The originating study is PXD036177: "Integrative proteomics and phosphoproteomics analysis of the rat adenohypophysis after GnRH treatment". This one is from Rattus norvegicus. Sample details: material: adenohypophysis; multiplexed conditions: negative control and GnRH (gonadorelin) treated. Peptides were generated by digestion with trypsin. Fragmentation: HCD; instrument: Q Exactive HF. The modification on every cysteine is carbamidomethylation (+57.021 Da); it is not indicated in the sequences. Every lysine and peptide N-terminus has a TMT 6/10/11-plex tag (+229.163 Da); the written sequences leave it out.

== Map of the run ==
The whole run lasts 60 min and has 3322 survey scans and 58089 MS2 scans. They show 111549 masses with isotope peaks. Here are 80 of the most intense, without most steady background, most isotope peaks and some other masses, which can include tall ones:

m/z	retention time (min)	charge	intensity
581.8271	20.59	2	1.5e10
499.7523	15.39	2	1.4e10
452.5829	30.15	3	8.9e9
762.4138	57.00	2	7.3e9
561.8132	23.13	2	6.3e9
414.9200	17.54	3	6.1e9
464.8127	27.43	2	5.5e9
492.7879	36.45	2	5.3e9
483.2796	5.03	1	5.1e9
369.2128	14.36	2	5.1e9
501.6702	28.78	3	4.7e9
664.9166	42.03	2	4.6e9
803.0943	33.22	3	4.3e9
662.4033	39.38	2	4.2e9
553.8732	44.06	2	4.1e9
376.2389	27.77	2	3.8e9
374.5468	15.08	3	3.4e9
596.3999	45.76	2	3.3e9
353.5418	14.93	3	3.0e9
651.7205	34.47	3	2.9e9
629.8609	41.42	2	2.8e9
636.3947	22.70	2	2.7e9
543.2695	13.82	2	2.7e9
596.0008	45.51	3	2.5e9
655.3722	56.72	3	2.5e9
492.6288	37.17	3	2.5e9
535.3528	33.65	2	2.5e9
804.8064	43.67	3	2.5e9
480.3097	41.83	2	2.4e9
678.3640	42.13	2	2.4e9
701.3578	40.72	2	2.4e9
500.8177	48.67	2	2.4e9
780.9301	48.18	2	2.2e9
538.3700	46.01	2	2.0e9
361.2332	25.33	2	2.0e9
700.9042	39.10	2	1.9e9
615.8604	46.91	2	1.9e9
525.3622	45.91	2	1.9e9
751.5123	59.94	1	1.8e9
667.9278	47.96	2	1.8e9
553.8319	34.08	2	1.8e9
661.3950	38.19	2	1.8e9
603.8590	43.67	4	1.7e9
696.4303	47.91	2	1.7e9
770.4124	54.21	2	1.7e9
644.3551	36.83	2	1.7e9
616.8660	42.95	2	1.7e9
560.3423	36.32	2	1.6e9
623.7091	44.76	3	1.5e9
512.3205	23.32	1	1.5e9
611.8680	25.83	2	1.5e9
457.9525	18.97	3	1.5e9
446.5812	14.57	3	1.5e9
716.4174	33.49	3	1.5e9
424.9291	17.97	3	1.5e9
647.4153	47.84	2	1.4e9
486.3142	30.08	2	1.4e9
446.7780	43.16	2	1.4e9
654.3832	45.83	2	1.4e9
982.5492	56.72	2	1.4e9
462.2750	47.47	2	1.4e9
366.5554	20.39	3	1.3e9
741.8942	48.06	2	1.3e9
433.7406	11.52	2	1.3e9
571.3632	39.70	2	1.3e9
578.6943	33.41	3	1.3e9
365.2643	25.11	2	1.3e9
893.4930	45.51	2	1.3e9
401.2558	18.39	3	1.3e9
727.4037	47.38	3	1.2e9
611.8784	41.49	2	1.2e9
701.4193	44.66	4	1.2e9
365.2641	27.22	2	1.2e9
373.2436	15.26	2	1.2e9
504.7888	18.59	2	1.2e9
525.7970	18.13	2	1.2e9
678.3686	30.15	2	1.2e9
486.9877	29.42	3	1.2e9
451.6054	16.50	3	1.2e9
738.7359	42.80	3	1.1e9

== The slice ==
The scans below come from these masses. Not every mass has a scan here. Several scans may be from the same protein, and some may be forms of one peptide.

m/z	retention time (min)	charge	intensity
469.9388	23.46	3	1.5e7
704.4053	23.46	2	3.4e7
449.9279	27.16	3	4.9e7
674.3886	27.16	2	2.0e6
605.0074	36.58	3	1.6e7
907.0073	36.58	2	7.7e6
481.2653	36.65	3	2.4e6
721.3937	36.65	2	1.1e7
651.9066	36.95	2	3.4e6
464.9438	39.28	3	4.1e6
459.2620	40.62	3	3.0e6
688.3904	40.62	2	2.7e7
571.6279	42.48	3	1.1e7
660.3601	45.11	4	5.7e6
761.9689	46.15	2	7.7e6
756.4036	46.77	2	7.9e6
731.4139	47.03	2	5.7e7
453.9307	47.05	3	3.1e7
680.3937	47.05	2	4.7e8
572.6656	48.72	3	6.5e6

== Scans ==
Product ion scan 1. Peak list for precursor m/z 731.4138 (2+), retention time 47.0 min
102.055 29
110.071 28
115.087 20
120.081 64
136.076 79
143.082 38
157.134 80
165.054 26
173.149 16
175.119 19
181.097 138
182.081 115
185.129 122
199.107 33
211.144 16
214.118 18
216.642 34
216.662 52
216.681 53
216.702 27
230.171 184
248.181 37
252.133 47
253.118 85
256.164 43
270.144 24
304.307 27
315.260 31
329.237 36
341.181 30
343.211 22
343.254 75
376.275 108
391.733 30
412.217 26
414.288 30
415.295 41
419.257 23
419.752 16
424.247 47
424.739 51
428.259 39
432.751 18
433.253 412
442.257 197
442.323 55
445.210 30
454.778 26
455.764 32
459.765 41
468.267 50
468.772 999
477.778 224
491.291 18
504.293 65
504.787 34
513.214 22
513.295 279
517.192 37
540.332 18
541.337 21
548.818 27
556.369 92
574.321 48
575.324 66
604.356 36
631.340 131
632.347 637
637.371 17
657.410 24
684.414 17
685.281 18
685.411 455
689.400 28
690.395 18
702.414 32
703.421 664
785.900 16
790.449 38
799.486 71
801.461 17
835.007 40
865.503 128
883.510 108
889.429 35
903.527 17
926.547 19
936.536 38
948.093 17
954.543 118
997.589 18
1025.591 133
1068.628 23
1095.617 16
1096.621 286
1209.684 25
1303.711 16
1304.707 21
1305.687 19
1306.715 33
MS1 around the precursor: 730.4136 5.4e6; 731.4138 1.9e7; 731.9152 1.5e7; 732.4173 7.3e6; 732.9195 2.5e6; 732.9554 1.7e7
Peak identities: 102.06 [Imm-E], 136.08 [Imm-Y], 182.08 [y(1)], 214.12 [internal AAA], 230.17 [whole tag], 252.13 [internal PTA-H2O], 253.12 [y(2)], 256.16 [internal AAL], 270.14 [internal PTA], 329.24 [b(1)], 341.18 [internal PTAA], 412.22 [internal PTAAA], 442.32 [b(2)], 556.37 [b(3)], 657.41 [a(4)], 685.41 [b(4)], 865.50 [b(6)-H2O], 883.51 [b(6)], 926.55 [a(7)], 936.54 [b(7)-H2O], 954.54 [b(7)], 997.59 [a(8)], 1025.59 [b(8)], 1068.63 [a(9)], 1096.62 [b(9)], 1209.68 [b(10)]
Interpretation: VINEPTAAALAY (0.99)
Source protein: Stress-70 protein, mitochondrial (Hspa9, P48721)

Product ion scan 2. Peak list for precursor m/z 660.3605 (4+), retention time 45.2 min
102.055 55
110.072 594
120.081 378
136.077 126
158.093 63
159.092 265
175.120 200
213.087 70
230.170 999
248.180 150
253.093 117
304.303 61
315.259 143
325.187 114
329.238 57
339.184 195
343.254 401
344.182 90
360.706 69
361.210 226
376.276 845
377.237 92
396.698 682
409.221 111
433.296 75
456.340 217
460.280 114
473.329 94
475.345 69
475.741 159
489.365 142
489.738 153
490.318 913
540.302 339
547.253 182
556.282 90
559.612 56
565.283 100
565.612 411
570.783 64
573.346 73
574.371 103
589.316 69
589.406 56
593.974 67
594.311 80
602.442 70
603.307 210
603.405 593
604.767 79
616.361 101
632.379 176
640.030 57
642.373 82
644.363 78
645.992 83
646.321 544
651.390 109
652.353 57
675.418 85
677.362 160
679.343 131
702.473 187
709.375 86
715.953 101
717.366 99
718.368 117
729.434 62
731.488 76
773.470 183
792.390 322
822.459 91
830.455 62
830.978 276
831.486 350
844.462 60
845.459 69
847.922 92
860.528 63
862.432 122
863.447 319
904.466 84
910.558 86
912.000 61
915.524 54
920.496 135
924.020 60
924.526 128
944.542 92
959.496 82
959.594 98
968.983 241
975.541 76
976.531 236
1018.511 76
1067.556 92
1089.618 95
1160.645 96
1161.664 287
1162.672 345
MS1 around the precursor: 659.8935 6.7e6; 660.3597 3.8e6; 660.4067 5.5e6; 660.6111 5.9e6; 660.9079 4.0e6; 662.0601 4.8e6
Peak identities: 102.06 [Imm-E], 110.07 [Imm-H], 120.08 [Imm-F], 136.08 [Imm-Y], 159.09 [Imm-W], 230.17 [whole tag], 253.09 [internal HD], 339.18 [b(3)++], 376.28 [y(1)], 377.24 [b(1)], 396.70 [b(4)++], 489.74 [b(5)++], 490.32 [y(2)], 540.30 [b(2)], 547.25 [b(6)++], 565.61 [b(9)+++], 603.31 [b(10)+++], 603.41 [y(3)], 604.77 [b(7)++], 646.32 [b(11)+++], 677.36 [b(3)], 679.34 [b(12)+++], 702.47 [y(4)], 715.95 [y(8)++], 717.37 [internal N(deam)DKE], 729.43 [internal KEIE], 773.47 [y(9)++], 792.39 [b(4)], 822.46 [y(10)-NH3++], 830.98 [y(10)++], 831.49 [y(10)++ M+1], 847.92 [b(9)++], 904.47 [b(10)++], 924.02 [y(11)++], 924.53 [y(11)++ M+1], 968.98 [b(11)++], 1018.51 [b(12)++]
Interpretation: FYHDWN(deam)DKEIEVLNK (0.99)
Source protein: Obg-like ATPase 1 (Ola1, A0JPJ7)

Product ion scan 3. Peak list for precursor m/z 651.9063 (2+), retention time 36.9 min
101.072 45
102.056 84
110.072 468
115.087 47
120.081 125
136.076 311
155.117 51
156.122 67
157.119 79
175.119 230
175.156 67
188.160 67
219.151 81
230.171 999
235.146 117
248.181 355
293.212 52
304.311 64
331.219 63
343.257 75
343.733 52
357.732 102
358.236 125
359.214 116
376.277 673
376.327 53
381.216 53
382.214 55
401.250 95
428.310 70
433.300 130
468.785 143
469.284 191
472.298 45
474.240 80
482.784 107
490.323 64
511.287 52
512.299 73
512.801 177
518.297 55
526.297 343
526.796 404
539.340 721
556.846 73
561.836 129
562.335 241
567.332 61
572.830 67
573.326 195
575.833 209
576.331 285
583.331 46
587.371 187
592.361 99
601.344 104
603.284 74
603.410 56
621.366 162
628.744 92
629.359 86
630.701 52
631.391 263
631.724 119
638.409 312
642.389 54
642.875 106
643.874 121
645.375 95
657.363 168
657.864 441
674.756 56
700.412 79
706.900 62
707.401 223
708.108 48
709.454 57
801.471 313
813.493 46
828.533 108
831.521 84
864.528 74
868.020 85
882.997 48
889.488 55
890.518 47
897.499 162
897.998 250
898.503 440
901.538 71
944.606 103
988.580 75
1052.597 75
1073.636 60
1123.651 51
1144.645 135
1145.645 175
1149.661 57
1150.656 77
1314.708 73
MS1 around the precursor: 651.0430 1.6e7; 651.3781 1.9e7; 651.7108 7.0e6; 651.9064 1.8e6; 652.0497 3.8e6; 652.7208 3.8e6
Against scan 2, the neutral mass is about 1335.61 Da lighter. Shared peaks include scan 2's y(1), y(2) and y(3).
Peak identities: 102.06 [Imm-E], 230.17 [whole tag], 331.22 [a(1)], 359.21 [b(1)], 376.28 [y(1)], 472.30 [b(2)], 490.32 [y(2)], 583.33 [b(3)-H2O], 601.34 [b(3)], 603.41 [y(3)], 700.41 [b(4)], 813.49 [b(5)], 831.52 [y(5)], 944.61 [y(6)]
Interpretation: EIEVLNK (0.90)
Source protein: Obg-like ATPase 1 (Ola1, A0JPJ7)

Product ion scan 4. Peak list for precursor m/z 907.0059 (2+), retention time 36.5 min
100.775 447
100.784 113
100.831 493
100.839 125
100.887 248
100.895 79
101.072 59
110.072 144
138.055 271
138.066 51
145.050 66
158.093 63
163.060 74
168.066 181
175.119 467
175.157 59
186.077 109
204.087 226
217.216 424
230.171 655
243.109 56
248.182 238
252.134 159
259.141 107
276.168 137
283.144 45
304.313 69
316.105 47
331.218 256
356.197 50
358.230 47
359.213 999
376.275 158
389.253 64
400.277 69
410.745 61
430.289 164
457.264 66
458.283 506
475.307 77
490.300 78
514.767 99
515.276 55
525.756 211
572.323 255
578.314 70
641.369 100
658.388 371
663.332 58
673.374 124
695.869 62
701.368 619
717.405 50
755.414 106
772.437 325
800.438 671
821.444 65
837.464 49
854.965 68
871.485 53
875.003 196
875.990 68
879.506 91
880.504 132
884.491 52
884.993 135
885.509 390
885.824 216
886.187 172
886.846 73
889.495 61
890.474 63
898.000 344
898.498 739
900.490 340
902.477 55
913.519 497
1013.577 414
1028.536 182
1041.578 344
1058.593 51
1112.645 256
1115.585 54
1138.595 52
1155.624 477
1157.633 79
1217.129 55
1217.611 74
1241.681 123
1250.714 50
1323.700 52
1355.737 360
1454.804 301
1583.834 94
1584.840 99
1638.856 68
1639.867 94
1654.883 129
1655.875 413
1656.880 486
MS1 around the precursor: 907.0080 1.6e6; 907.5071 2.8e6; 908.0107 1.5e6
Peak identities: 101.07 [Imm-Q], 158.09 [y(1)-NH3], 175.12 [y(1)], 230.17 [whole tag], 243.11 [internal QN], 259.14 [y(2)-NH3], 276.17 [y(2)], 331.22 [a(1)], 359.21 [b(1)], 389.25 [y(3)], 430.29 [a(2)], 458.28 [b(2)], 490.30 [y(4)], 572.32 [b(3)], 641.37 [y(6)-NH3], 658.39 [y(6)], 673.37 [a(4)], 701.37 [b(4)], 755.41 [y(7)-NH3], 772.44 [y(7)], 800.44 [b(5)], 898.00 [parent-H2O++], 898.50 [parent-NH3++], 900.49 [y(8)], 913.52 [b(6)], 1013.58 [y(9)], 1041.58 [b(7)], 1112.65 [y(10)], 1138.60 [b(8)-NH3], 1155.62 [b(8)], 1241.68 [y(11)], 1323.70 [b(10)], 1355.74 [y(12)], 1454.80 [y(13)]
Interpretation: EVNEVIQNPATITR (0.99)
Source protein: RBR-type E3 ubiquitin transferase (Arih1, A0A8I5ZSJ6)

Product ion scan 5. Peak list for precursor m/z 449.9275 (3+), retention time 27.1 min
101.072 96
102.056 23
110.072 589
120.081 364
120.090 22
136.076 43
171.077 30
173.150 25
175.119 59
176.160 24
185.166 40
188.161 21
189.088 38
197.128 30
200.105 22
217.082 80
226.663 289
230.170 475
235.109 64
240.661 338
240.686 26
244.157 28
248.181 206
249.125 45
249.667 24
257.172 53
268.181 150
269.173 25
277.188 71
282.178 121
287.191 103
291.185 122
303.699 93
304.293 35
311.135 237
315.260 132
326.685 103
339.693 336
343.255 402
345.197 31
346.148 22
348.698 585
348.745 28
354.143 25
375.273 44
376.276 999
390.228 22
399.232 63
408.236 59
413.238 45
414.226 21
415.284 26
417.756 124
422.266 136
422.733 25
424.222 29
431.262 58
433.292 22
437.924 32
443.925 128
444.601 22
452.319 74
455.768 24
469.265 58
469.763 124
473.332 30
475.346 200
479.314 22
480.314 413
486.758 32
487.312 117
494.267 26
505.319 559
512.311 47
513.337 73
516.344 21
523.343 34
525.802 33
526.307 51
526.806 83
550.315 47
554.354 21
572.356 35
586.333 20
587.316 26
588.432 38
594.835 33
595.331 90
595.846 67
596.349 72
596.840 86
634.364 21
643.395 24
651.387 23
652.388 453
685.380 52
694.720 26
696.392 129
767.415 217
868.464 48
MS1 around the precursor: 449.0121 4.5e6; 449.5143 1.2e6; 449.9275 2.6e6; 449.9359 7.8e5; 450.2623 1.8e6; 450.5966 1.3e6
Peak identities: 102.06 [Imm-E], 110.07 [Imm-H], 120.08 [Imm-F], 189.09 [internal TD-CO], 217.08 [internal TD], 230.17 [whole tag], 240.66 [b(2)++], 244.16 [y(2)-H2O++], 282.18 [b(3)-H2O++], 291.19 [b(3)++], 315.26 [a(1)], 339.69 [b(4)-H2O++], 343.26 [b(1)], 348.70 [b(4)++], 354.14 [internal HTD], 376.28 [y(1)], 443.93 [parent-H2O+++], 452.32 [a(2)], 480.31 [b(2)], 486.76 [b(6)++], 487.31 [y(2)-H2O], 505.32 [y(2)], 652.39 [y(3)], 696.39 [b(4)], 767.42 [y(4)], 868.46 [y(5)]
Interpretation: IHTDFEK (0.99)
Source protein: Obg-like ATPase 1 (Ola1, A0JPJ7)

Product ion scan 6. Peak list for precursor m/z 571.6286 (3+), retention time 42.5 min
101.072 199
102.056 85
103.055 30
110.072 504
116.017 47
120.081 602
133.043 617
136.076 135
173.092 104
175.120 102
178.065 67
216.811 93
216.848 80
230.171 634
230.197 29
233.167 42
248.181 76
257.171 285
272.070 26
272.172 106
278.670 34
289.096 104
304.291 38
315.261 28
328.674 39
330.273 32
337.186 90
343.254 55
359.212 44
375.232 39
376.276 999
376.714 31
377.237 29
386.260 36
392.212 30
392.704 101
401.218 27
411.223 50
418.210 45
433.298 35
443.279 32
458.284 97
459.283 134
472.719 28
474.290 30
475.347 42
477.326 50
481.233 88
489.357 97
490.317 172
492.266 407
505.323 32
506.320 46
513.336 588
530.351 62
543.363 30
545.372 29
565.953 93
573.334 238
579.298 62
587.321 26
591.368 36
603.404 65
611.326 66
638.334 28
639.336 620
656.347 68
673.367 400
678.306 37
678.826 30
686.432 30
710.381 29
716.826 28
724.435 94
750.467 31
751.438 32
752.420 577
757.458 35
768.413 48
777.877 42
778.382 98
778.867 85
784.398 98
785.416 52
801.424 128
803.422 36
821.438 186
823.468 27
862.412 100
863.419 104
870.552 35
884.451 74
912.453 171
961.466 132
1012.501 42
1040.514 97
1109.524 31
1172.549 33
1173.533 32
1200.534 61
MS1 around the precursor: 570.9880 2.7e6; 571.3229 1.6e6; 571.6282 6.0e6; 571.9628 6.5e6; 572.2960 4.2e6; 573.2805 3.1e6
Peak identities: 101.07 [Imm-Q], 110.07 [Imm-H], 120.08 [Imm-F], 133.04 [Imm-C(cam)], 230.17 [whole tag], 257.17 [y(2)++], 289.10 [internal CQ], 328.67 [y(3)-NH3++], 337.19 [y(3)++], 376.28 [y(1)], 377.24 [b(1)], 392.70 [y(4)-NH3++], 401.22 [y(4)++], 472.72 [y(5)-NH3++], 481.23 [y(5)++], 492.27 [b(2)], 513.34 [y(2)], 565.95 [parent-NH3+++], 639.34 [b(3)], 656.35 [y(3)-NH3], 673.37 [y(3)], 752.42 [b(4)], 784.40 [y(4)-NH3], 801.42 [y(4)], 884.45 [a(5)], 912.45 [b(5)], 961.47 [y(5)], 1040.51 [b(6)], 1172.55 [a(7)], 1200.53 [b(7)]
Interpretation: FDFLCQCHK (0.99)
Source protein: Obg-like ATPase 1 (Ola1, A0JPJ7)

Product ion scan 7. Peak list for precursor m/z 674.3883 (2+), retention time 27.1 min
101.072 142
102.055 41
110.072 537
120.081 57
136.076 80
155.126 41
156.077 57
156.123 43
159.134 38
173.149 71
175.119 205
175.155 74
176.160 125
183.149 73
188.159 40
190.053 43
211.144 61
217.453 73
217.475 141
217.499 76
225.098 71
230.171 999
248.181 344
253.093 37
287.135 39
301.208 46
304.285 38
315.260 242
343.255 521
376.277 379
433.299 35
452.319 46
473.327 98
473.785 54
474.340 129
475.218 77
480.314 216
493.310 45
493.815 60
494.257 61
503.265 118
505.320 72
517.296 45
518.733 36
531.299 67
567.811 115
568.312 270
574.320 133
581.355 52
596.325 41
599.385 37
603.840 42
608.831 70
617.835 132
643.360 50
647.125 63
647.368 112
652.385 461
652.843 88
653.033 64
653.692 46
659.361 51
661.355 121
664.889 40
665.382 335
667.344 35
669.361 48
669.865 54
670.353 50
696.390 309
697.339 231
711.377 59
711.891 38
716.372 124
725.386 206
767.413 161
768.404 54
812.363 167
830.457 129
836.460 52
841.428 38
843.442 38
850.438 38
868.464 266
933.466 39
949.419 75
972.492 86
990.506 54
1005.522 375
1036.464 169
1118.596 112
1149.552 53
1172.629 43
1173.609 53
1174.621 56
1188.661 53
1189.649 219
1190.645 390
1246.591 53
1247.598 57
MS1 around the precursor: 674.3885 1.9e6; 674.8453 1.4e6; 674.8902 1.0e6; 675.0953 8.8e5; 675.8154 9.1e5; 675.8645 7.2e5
The same neutral mass as scan 5, in a different charge state and at about the same time. The peaks in common include scan 5's b(1), b(2), b(4), y(1), y(2), y(3), y(4) and y(5).
Peak identities: 102.06 [Imm-E], 110.07 [Imm-H], 120.08 [Imm-F], 230.17 [whole tag], 315.26 [a(1)], 343.26 [b(1)], 376.28 [y(1)], 452.32 [a(2)], 480.31 [b(2)], 494.26 [y(6)-H2O++], 503.27 [y(6)++], 505.32 [y(2)], 652.39 [y(3)], 665.38 [parent-H2O++], 696.39 [b(4)], 767.41 [y(4)], 868.46 [y(5)], 972.49 [b(6)], 1005.52 [y(6)]
Interpretation: IHTDFEK (0.99)
Source protein: Obg-like ATPase 1 (Ola1, A0JPJ7)

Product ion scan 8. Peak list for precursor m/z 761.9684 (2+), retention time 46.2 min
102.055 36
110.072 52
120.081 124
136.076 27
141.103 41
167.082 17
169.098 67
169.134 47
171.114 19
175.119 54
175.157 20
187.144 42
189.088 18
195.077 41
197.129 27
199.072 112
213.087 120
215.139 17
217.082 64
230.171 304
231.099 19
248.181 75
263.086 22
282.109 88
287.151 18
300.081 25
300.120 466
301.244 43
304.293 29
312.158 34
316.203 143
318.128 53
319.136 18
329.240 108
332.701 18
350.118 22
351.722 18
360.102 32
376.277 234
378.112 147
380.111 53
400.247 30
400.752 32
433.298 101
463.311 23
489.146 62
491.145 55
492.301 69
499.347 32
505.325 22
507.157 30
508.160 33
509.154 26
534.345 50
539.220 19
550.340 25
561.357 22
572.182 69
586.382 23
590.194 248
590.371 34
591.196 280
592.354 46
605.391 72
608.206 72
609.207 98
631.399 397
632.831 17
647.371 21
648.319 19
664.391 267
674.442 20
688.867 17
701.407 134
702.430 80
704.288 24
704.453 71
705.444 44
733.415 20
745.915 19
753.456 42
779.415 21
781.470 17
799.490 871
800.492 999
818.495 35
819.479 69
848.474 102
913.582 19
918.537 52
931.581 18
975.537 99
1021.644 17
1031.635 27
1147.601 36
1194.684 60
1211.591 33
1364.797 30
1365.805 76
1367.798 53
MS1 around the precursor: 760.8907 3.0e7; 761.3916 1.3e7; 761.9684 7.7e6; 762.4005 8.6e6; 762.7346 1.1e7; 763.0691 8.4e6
Peak identities: 102.06 [Imm-E], 136.08 [Imm-Y], 230.17 [whole tag], 301.24 [a(1)], 329.24 [b(1)], 376.28 [y(1)], 492.30 [b(2)], 505.33 [y(2)], 592.35 [y(3)], 605.39 [b(3)], 704.45 [b(4)], 705.44 [y(4)], 753.46 [parent-NH3++], 800.49 [b(5)-H2O], 818.50 [b(5)], 819.48 [y(5)], 913.58 [b(6)-H2O], 918.54 [y(6)], 931.58 [b(6)], 1031.64 [y(7)], 1194.68 [y(8)]
Interpretation: VYLVNLSEK (0.99)
Source protein: Obg-like ATPase 1 (Ola1, A0JPJ7)

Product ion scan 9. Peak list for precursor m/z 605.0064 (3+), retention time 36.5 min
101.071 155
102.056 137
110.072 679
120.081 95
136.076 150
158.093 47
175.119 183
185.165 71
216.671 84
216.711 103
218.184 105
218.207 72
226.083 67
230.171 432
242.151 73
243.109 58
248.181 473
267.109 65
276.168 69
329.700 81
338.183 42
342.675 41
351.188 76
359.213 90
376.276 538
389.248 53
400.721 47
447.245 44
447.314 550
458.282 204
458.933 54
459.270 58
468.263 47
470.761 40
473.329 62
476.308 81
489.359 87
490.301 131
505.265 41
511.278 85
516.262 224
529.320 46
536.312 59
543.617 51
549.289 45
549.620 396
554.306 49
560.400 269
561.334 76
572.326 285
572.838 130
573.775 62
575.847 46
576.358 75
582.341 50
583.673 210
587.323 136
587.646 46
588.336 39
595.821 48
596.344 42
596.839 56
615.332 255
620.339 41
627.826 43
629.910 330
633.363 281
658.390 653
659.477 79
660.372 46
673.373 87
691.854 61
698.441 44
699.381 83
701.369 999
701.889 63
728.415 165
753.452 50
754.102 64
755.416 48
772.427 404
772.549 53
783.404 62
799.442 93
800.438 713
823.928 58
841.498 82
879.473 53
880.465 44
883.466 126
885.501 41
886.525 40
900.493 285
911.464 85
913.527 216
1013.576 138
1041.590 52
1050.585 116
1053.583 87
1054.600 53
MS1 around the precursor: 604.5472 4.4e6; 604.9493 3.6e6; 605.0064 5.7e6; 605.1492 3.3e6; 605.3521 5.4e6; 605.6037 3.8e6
Same neutral mass as scan 4, in a different charge state and at about the same time. The peaks in common include that scan's y(1), y(2), y(3), y(4), y(6), y(7), y(8) and y(9).
Peak identities: 101.07 [Imm-Q], 102.06 [Imm-E], 158.09 [y(1)-NH3], 175.12 [y(1)], 230.17 [whole tag], 276.17 [y(2)], 329.70 [y(6)++], 359.21 [b(1)], 389.25 [y(3)], 458.28 [b(2)], 490.30 [y(4)], 561.33 [y(5)], 572.33 [b(3)], 658.39 [y(6)], 673.37 [a(4)], 701.37 [b(4)], 772.43 [y(7)], 783.40 [b(5)-NH3], 800.44 [b(5)], 883.47 [y(8)-NH3], 900.49 [y(8)], 913.53 [b(6)], 1013.58 [y(9)], 1041.59 [b(7)]
Interpretation: EVNEVIQNPATITR (0.99)
Source protein: RBR-type E3 ubiquitin transferase (Arih1, A0A8I5ZSJ6)

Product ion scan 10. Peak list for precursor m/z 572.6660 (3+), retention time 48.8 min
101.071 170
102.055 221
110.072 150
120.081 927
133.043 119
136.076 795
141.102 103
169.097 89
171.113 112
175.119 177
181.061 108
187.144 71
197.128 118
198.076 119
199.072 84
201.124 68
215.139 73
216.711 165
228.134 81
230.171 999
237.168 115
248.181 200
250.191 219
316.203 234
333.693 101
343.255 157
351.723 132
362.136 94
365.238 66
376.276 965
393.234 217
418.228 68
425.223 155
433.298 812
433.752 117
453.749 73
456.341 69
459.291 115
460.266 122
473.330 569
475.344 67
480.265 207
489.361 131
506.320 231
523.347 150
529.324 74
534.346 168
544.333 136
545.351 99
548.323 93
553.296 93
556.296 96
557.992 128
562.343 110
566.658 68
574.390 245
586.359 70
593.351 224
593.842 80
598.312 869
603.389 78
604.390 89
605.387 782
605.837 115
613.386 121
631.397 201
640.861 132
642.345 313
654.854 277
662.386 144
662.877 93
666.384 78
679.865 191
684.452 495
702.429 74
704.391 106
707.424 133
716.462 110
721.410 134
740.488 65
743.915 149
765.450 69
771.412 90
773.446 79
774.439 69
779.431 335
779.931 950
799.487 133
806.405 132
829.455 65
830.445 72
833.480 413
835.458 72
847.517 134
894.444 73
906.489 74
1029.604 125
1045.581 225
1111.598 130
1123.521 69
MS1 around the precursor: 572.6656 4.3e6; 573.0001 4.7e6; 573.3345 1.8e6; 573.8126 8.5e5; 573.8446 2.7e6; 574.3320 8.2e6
Peak identities: 136.08 [Imm-Y], 230.17 [whole tag], 365.24 [a(1)], 376.28 [y(1)], 393.23 [b(1)], 433.30 [y(2)], 506.32 [b(2)], 556.30 [y(8)++], 566.66 [parent-H2O+++], 605.39 [b(3)], 605.84 [y(9)++], 662.39 [y(10)++], 833.48 [b(5)], 1029.60 [b(7)-H2O], 1111.60 [y(8)]
Interpretation: YIVPMITVDGK + a sodium ion in place of a proton (+21.982 Da) (site open) (0.90)
Source protein: Aldo-keto reductase family 1 member A1 (Akr1a1, P51635)

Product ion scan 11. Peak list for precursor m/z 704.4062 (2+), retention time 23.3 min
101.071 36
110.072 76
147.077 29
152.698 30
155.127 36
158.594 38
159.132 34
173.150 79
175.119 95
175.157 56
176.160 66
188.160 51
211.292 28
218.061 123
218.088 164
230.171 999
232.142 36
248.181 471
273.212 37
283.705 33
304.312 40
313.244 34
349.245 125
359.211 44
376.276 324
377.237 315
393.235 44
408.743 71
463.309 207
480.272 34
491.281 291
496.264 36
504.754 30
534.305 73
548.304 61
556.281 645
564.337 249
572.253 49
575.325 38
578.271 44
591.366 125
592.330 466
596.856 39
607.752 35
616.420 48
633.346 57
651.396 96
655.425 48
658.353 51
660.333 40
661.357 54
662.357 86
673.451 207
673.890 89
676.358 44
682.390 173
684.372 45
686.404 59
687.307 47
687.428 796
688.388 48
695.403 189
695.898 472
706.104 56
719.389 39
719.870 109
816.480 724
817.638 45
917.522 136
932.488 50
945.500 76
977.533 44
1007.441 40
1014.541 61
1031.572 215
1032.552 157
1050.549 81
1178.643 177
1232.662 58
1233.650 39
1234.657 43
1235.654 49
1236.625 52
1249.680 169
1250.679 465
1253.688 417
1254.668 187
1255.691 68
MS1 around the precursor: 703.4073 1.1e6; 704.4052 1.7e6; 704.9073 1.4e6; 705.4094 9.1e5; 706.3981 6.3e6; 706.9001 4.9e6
Peak identities: 101.07 [Imm-Q], 230.17 [whole tag], 349.25 [a(1)], 376.28 [y(1)], 377.24 [b(1)], 408.74 [y(5)++], 463.31 [y(2)], 491.28 [b(2)], 564.34 [a(3)], 591.37 [y(3)], 592.33 [b(3)], 695.40 [parent-H2O++], 695.90 [parent-NH3++], 816.48 [y(5)], 917.52 [y(6)], 945.50 [b(6)], 1031.57 [y(7)]
Interpretation: FNTPQQSK (0.99)
Source protein: Obg-like ATPase 1 (Ola1, A0JPJ7)

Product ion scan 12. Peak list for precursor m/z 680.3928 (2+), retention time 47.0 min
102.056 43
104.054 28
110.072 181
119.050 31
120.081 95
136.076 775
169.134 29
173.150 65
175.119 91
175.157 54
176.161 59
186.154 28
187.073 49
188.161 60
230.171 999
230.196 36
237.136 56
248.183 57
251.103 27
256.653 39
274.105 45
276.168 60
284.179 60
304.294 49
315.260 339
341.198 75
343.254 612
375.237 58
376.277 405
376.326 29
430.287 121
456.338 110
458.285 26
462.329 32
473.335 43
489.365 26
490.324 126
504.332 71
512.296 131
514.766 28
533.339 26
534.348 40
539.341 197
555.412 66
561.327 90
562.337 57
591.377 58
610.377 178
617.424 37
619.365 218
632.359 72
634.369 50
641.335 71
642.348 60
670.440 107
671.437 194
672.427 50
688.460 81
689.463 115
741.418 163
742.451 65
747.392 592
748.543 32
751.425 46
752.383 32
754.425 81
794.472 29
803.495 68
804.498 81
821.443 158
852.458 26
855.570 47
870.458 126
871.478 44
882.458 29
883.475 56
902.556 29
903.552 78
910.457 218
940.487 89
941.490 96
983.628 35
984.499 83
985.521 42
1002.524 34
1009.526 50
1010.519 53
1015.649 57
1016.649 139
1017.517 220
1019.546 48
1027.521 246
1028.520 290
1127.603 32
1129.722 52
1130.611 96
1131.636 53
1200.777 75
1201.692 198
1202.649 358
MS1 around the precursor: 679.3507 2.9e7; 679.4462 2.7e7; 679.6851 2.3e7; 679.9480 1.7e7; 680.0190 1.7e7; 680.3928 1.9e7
Peak identities: 102.06 [Imm-E], 104.05 [Imm-M], 120.08 [Imm-F], 136.08 [Imm-Y], 230.17 [whole tag], 315.26 [a(1)], 343.25 [b(1)], 376.28 [y(1)], 462.33 [a(2)], 490.32 [b(2)], 539.34 [y(2)], 591.38 [a(3)], 610.38 [y(3)], 619.37 [b(3)], 741.42 [y(4)], 821.44 [b(5)], 852.46 [y(5)-H2O], 870.46 [y(5)], 984.50 [b(6)], 1017.52 [y(6)]
Interpretation: LFEMAYK (0.99)
Source protein: Stress-70 protein, mitochondrial (Hspa9, P48721)

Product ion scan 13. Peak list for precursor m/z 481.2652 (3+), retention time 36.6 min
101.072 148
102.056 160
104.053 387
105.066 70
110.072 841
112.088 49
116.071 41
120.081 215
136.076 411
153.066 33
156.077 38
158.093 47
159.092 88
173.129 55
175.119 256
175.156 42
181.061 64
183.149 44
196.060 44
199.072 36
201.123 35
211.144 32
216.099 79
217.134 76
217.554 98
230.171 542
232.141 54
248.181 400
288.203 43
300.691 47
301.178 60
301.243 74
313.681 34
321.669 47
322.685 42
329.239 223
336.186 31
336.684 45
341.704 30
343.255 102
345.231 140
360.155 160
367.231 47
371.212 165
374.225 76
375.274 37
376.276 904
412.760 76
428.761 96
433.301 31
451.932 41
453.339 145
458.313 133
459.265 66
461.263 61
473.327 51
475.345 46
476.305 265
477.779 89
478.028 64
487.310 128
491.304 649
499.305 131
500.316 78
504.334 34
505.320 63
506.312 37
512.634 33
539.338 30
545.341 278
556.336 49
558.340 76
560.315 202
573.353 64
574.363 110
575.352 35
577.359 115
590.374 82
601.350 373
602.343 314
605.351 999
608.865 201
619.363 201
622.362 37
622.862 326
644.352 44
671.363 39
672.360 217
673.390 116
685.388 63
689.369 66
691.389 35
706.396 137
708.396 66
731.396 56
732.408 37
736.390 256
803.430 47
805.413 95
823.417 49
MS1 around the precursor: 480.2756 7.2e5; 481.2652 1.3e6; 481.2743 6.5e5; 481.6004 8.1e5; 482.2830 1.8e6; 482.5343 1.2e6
Peak identities: 101.07 [Imm-Q], 102.06 [Imm-E], 104.05 [Imm-M], 120.08 [Imm-F], 230.17 [whole tag], 301.18 [y(3)-H2O++], 301.24 [a(1)], 329.24 [b(1)], 376.28 [y(1)], 476.31 [b(2)], 491.30 [y(2)], 577.36 [a(3)], 601.35 [y(3)-H2O], 605.35 [b(3)], 619.36 [y(3)], 689.37 [y(4)-NH3], 706.40 [y(4)], 708.40 [a(4)], 736.39 [b(4)], 805.41 [b(5)-H2O], 823.42 [b(5)]
Interpretation: VFEMSQDK (0.99)
Source protein: DNA replication licensing factor MCM6 (Mcm6, A0ABK0L4H1)

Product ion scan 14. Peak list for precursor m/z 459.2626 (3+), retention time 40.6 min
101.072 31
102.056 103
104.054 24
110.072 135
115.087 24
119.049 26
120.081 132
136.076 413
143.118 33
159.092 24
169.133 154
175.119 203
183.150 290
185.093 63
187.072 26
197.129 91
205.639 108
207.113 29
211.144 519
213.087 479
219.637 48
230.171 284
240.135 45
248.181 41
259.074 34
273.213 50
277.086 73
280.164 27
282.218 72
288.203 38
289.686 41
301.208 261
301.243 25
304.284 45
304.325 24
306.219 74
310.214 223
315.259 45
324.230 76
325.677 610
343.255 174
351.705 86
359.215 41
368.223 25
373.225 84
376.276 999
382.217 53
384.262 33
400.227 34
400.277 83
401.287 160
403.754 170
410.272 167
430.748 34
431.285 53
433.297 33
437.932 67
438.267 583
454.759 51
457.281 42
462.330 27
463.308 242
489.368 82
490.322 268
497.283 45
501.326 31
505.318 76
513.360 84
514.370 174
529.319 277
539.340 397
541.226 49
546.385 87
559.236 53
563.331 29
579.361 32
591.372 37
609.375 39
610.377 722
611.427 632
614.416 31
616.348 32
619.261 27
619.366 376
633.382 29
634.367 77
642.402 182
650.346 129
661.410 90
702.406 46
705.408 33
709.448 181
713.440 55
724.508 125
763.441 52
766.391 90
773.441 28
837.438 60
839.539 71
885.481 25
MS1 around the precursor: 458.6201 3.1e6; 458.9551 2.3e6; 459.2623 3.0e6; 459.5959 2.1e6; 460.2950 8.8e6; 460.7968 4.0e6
Relative to scan 12, the neutral mass is about 15.99 Da heavier. Recurring here: scan 12's b(1), b(2), b(3), y(1), y(2) and y(3). Moved by the same mass: that scan's b(5) to 837.44.
Peak identities: 102.06 [Imm-E], 104.05 [Imm-M], 120.08 [Imm-F], 136.08 [Imm-Y], 230.17 [whole tag], 315.26 [a(1)], 343.26 [b(1)], 376.28 [y(1)], 437.93 [parent-CH4SO+++], 462.33 [a(2)], 490.32 [b(2)], 539.34 [y(2)], 591.37 [a(3)], 610.38 [y(3)], 619.37 [b(3)], 702.41 [b(4)-CH4SO], 773.44 [b(5)-CH4SO], 837.44 [b(5)]
Interpretation: LFEM(ox)AYK (0.99)
Source protein: Stress-70 protein, mitochondrial (Hspa9, P48721)
Likely interfering peptide: AHPDLPILIR/3 at m/z 458.62, with 175.12 [y(1)], 288.20 [y(2)], 401.29 [y(3)], 438.27 [b(2)], 514.37 [y(4)], 611.43 [y(5)], 650.35 [b(4)], 724.51 [y(6)], 839.54 [y(7)]

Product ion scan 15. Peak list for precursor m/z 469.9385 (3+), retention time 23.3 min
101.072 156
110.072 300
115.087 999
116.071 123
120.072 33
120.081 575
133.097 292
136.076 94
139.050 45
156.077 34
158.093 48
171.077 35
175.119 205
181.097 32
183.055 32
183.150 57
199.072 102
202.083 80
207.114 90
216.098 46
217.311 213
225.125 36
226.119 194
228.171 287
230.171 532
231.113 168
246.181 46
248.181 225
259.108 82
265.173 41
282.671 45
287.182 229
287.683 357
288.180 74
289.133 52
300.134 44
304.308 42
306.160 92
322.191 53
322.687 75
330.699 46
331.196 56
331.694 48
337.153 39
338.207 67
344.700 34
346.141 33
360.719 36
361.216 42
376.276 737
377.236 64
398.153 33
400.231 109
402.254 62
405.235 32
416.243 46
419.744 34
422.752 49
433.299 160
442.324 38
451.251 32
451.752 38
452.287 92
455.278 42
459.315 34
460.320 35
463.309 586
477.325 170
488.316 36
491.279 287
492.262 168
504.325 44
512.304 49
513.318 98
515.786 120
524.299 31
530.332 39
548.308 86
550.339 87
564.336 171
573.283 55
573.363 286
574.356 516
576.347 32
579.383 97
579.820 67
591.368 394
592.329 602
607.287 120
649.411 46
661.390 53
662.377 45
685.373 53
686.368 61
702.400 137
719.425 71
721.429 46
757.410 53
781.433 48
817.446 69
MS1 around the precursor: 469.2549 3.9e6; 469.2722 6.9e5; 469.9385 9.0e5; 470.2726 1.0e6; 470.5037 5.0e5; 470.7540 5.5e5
Same neutral mass as scan 11, in a different charge state and at about the same time. The peaks in common include scan 11's b(1), b(2), b(3), y(1), y(2) and y(3).
Peak identities: 101.07 [Imm-Q], 120.08 [Imm-F], 230.17 [whole tag], 287.18 [y(3)-H2O++], 376.28 [y(1)], 377.24 [b(1)], 400.23 [y(5)-NH3++], 463.31 [y(2)], 491.28 [b(2)], 564.34 [a(3)], 591.37 [y(3)], 592.33 [b(3)], 702.40 [y(4)-NH3], 719.43 [y(4)], 817.45 [b(5)]
Interpretation: FNTPQQSK (0.99)
Source protein: Obg-like ATPase 1 (Ola1, A0JPJ7)

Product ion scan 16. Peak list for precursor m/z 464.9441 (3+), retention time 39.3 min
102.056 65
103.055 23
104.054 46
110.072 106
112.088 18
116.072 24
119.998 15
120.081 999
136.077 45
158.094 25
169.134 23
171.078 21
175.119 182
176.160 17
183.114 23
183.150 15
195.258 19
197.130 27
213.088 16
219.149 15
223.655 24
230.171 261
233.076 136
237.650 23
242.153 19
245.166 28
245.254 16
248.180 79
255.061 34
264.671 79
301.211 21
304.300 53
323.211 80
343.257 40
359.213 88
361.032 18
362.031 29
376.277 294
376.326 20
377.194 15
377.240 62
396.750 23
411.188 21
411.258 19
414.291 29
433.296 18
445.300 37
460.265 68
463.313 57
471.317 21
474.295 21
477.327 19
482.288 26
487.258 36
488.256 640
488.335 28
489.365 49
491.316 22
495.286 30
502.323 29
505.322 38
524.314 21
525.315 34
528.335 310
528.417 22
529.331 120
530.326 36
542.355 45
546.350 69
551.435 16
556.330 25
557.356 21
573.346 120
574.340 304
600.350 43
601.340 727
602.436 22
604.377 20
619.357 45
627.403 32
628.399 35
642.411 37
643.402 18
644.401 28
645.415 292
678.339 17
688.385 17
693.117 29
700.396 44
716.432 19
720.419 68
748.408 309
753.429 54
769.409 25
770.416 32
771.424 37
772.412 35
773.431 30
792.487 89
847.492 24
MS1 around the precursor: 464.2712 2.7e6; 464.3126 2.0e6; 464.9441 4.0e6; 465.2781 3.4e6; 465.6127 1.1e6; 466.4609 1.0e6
Peak identities: 102.06 [Imm-E], 120.08 [Imm-F], 171.08 [internal T(-h2o)S], 183.11 [internal VT(-h2o)], 230.17 [whole tag], 264.67 [y(3)-H2O++], 323.21 [y(4)++], 359.21 [b(1)], 376.28 [y(1)], 396.75 [y(5)++], 445.30 [y(2)-H2O], 460.27 [a(2)], 463.31 [y(2)], 488.26 [b(2)], 528.34 [y(3)-H2O], 546.35 [y(3)], 573.35 [a(3)], 601.34 [b(3)], 627.40 [y(4)-H2O], 645.42 [y(4)], 720.42 [a(4)], 748.41 [b(4)], 792.49 [y(5)]
Interpretation: EELFVT(-h2o)SK (0.85)
Source protein: Aldo-keto reductase family 1 member A1 (Akr1a1, P51635)

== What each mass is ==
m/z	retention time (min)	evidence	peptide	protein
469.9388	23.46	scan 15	FNTPQQSK	Ola1
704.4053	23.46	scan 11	FNTPQQSK	Ola1
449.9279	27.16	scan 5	IHTDFEK	Ola1
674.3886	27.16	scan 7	IHTDFEK	Ola1
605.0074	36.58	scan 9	EVNEVIQNPATITR	Arih1
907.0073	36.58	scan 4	EVNEVIQNPATITR	Arih1
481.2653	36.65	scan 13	VFEMSQDK	Mcm6
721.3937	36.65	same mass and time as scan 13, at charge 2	VFEMSQDK	Mcm6
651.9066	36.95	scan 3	EIEVLNK	Ola1
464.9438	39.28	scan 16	EELFVT(-h2o)SK	Akr1a1
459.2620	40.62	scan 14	LFEM(ox)AYK	Hspa9
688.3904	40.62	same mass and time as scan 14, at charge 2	LFEM(ox)AYK	Hspa9
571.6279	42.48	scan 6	FDFLCQCHK	Ola1
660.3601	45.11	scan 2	FYHDWN(deam)DKEIEVLNK	Ola1
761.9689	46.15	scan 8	VYLVNLSEK	Ola1
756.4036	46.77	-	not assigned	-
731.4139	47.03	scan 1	VINEPTAAALAY	Hspa9
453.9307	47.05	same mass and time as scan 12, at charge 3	LFEMAYK	Hspa9
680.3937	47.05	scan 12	LFEMAYK	Hspa9
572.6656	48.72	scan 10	YIVPMITVDGK, carrying a sodium ion in place of a proton (+21.982 Da) at an undetermined site	Akr1a1

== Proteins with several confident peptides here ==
- Scans 1, 12 and 14: 2 peptides of Stress-70 protein, mitochondrial (Hspa9, P48721). These scans cover residues 219-230 and 647-653 of its 679 residues.
- Scans 2, 3, 5, 6, 7, 8, 11 and 15: 6 peptides of Obg-like ATPase 1 (Ola1, A0JPJ7). These scans cover residues 71-79, 202-216, 226-234, 334-340 and 387-394 of its 396 residues.
- Scans 10 and 16: 2 peptides of Aldo-keto reductase family 1 member A1 (Akr1a1, P51635). These scans cover residues 73-80 and 298-308 of its 325 residues.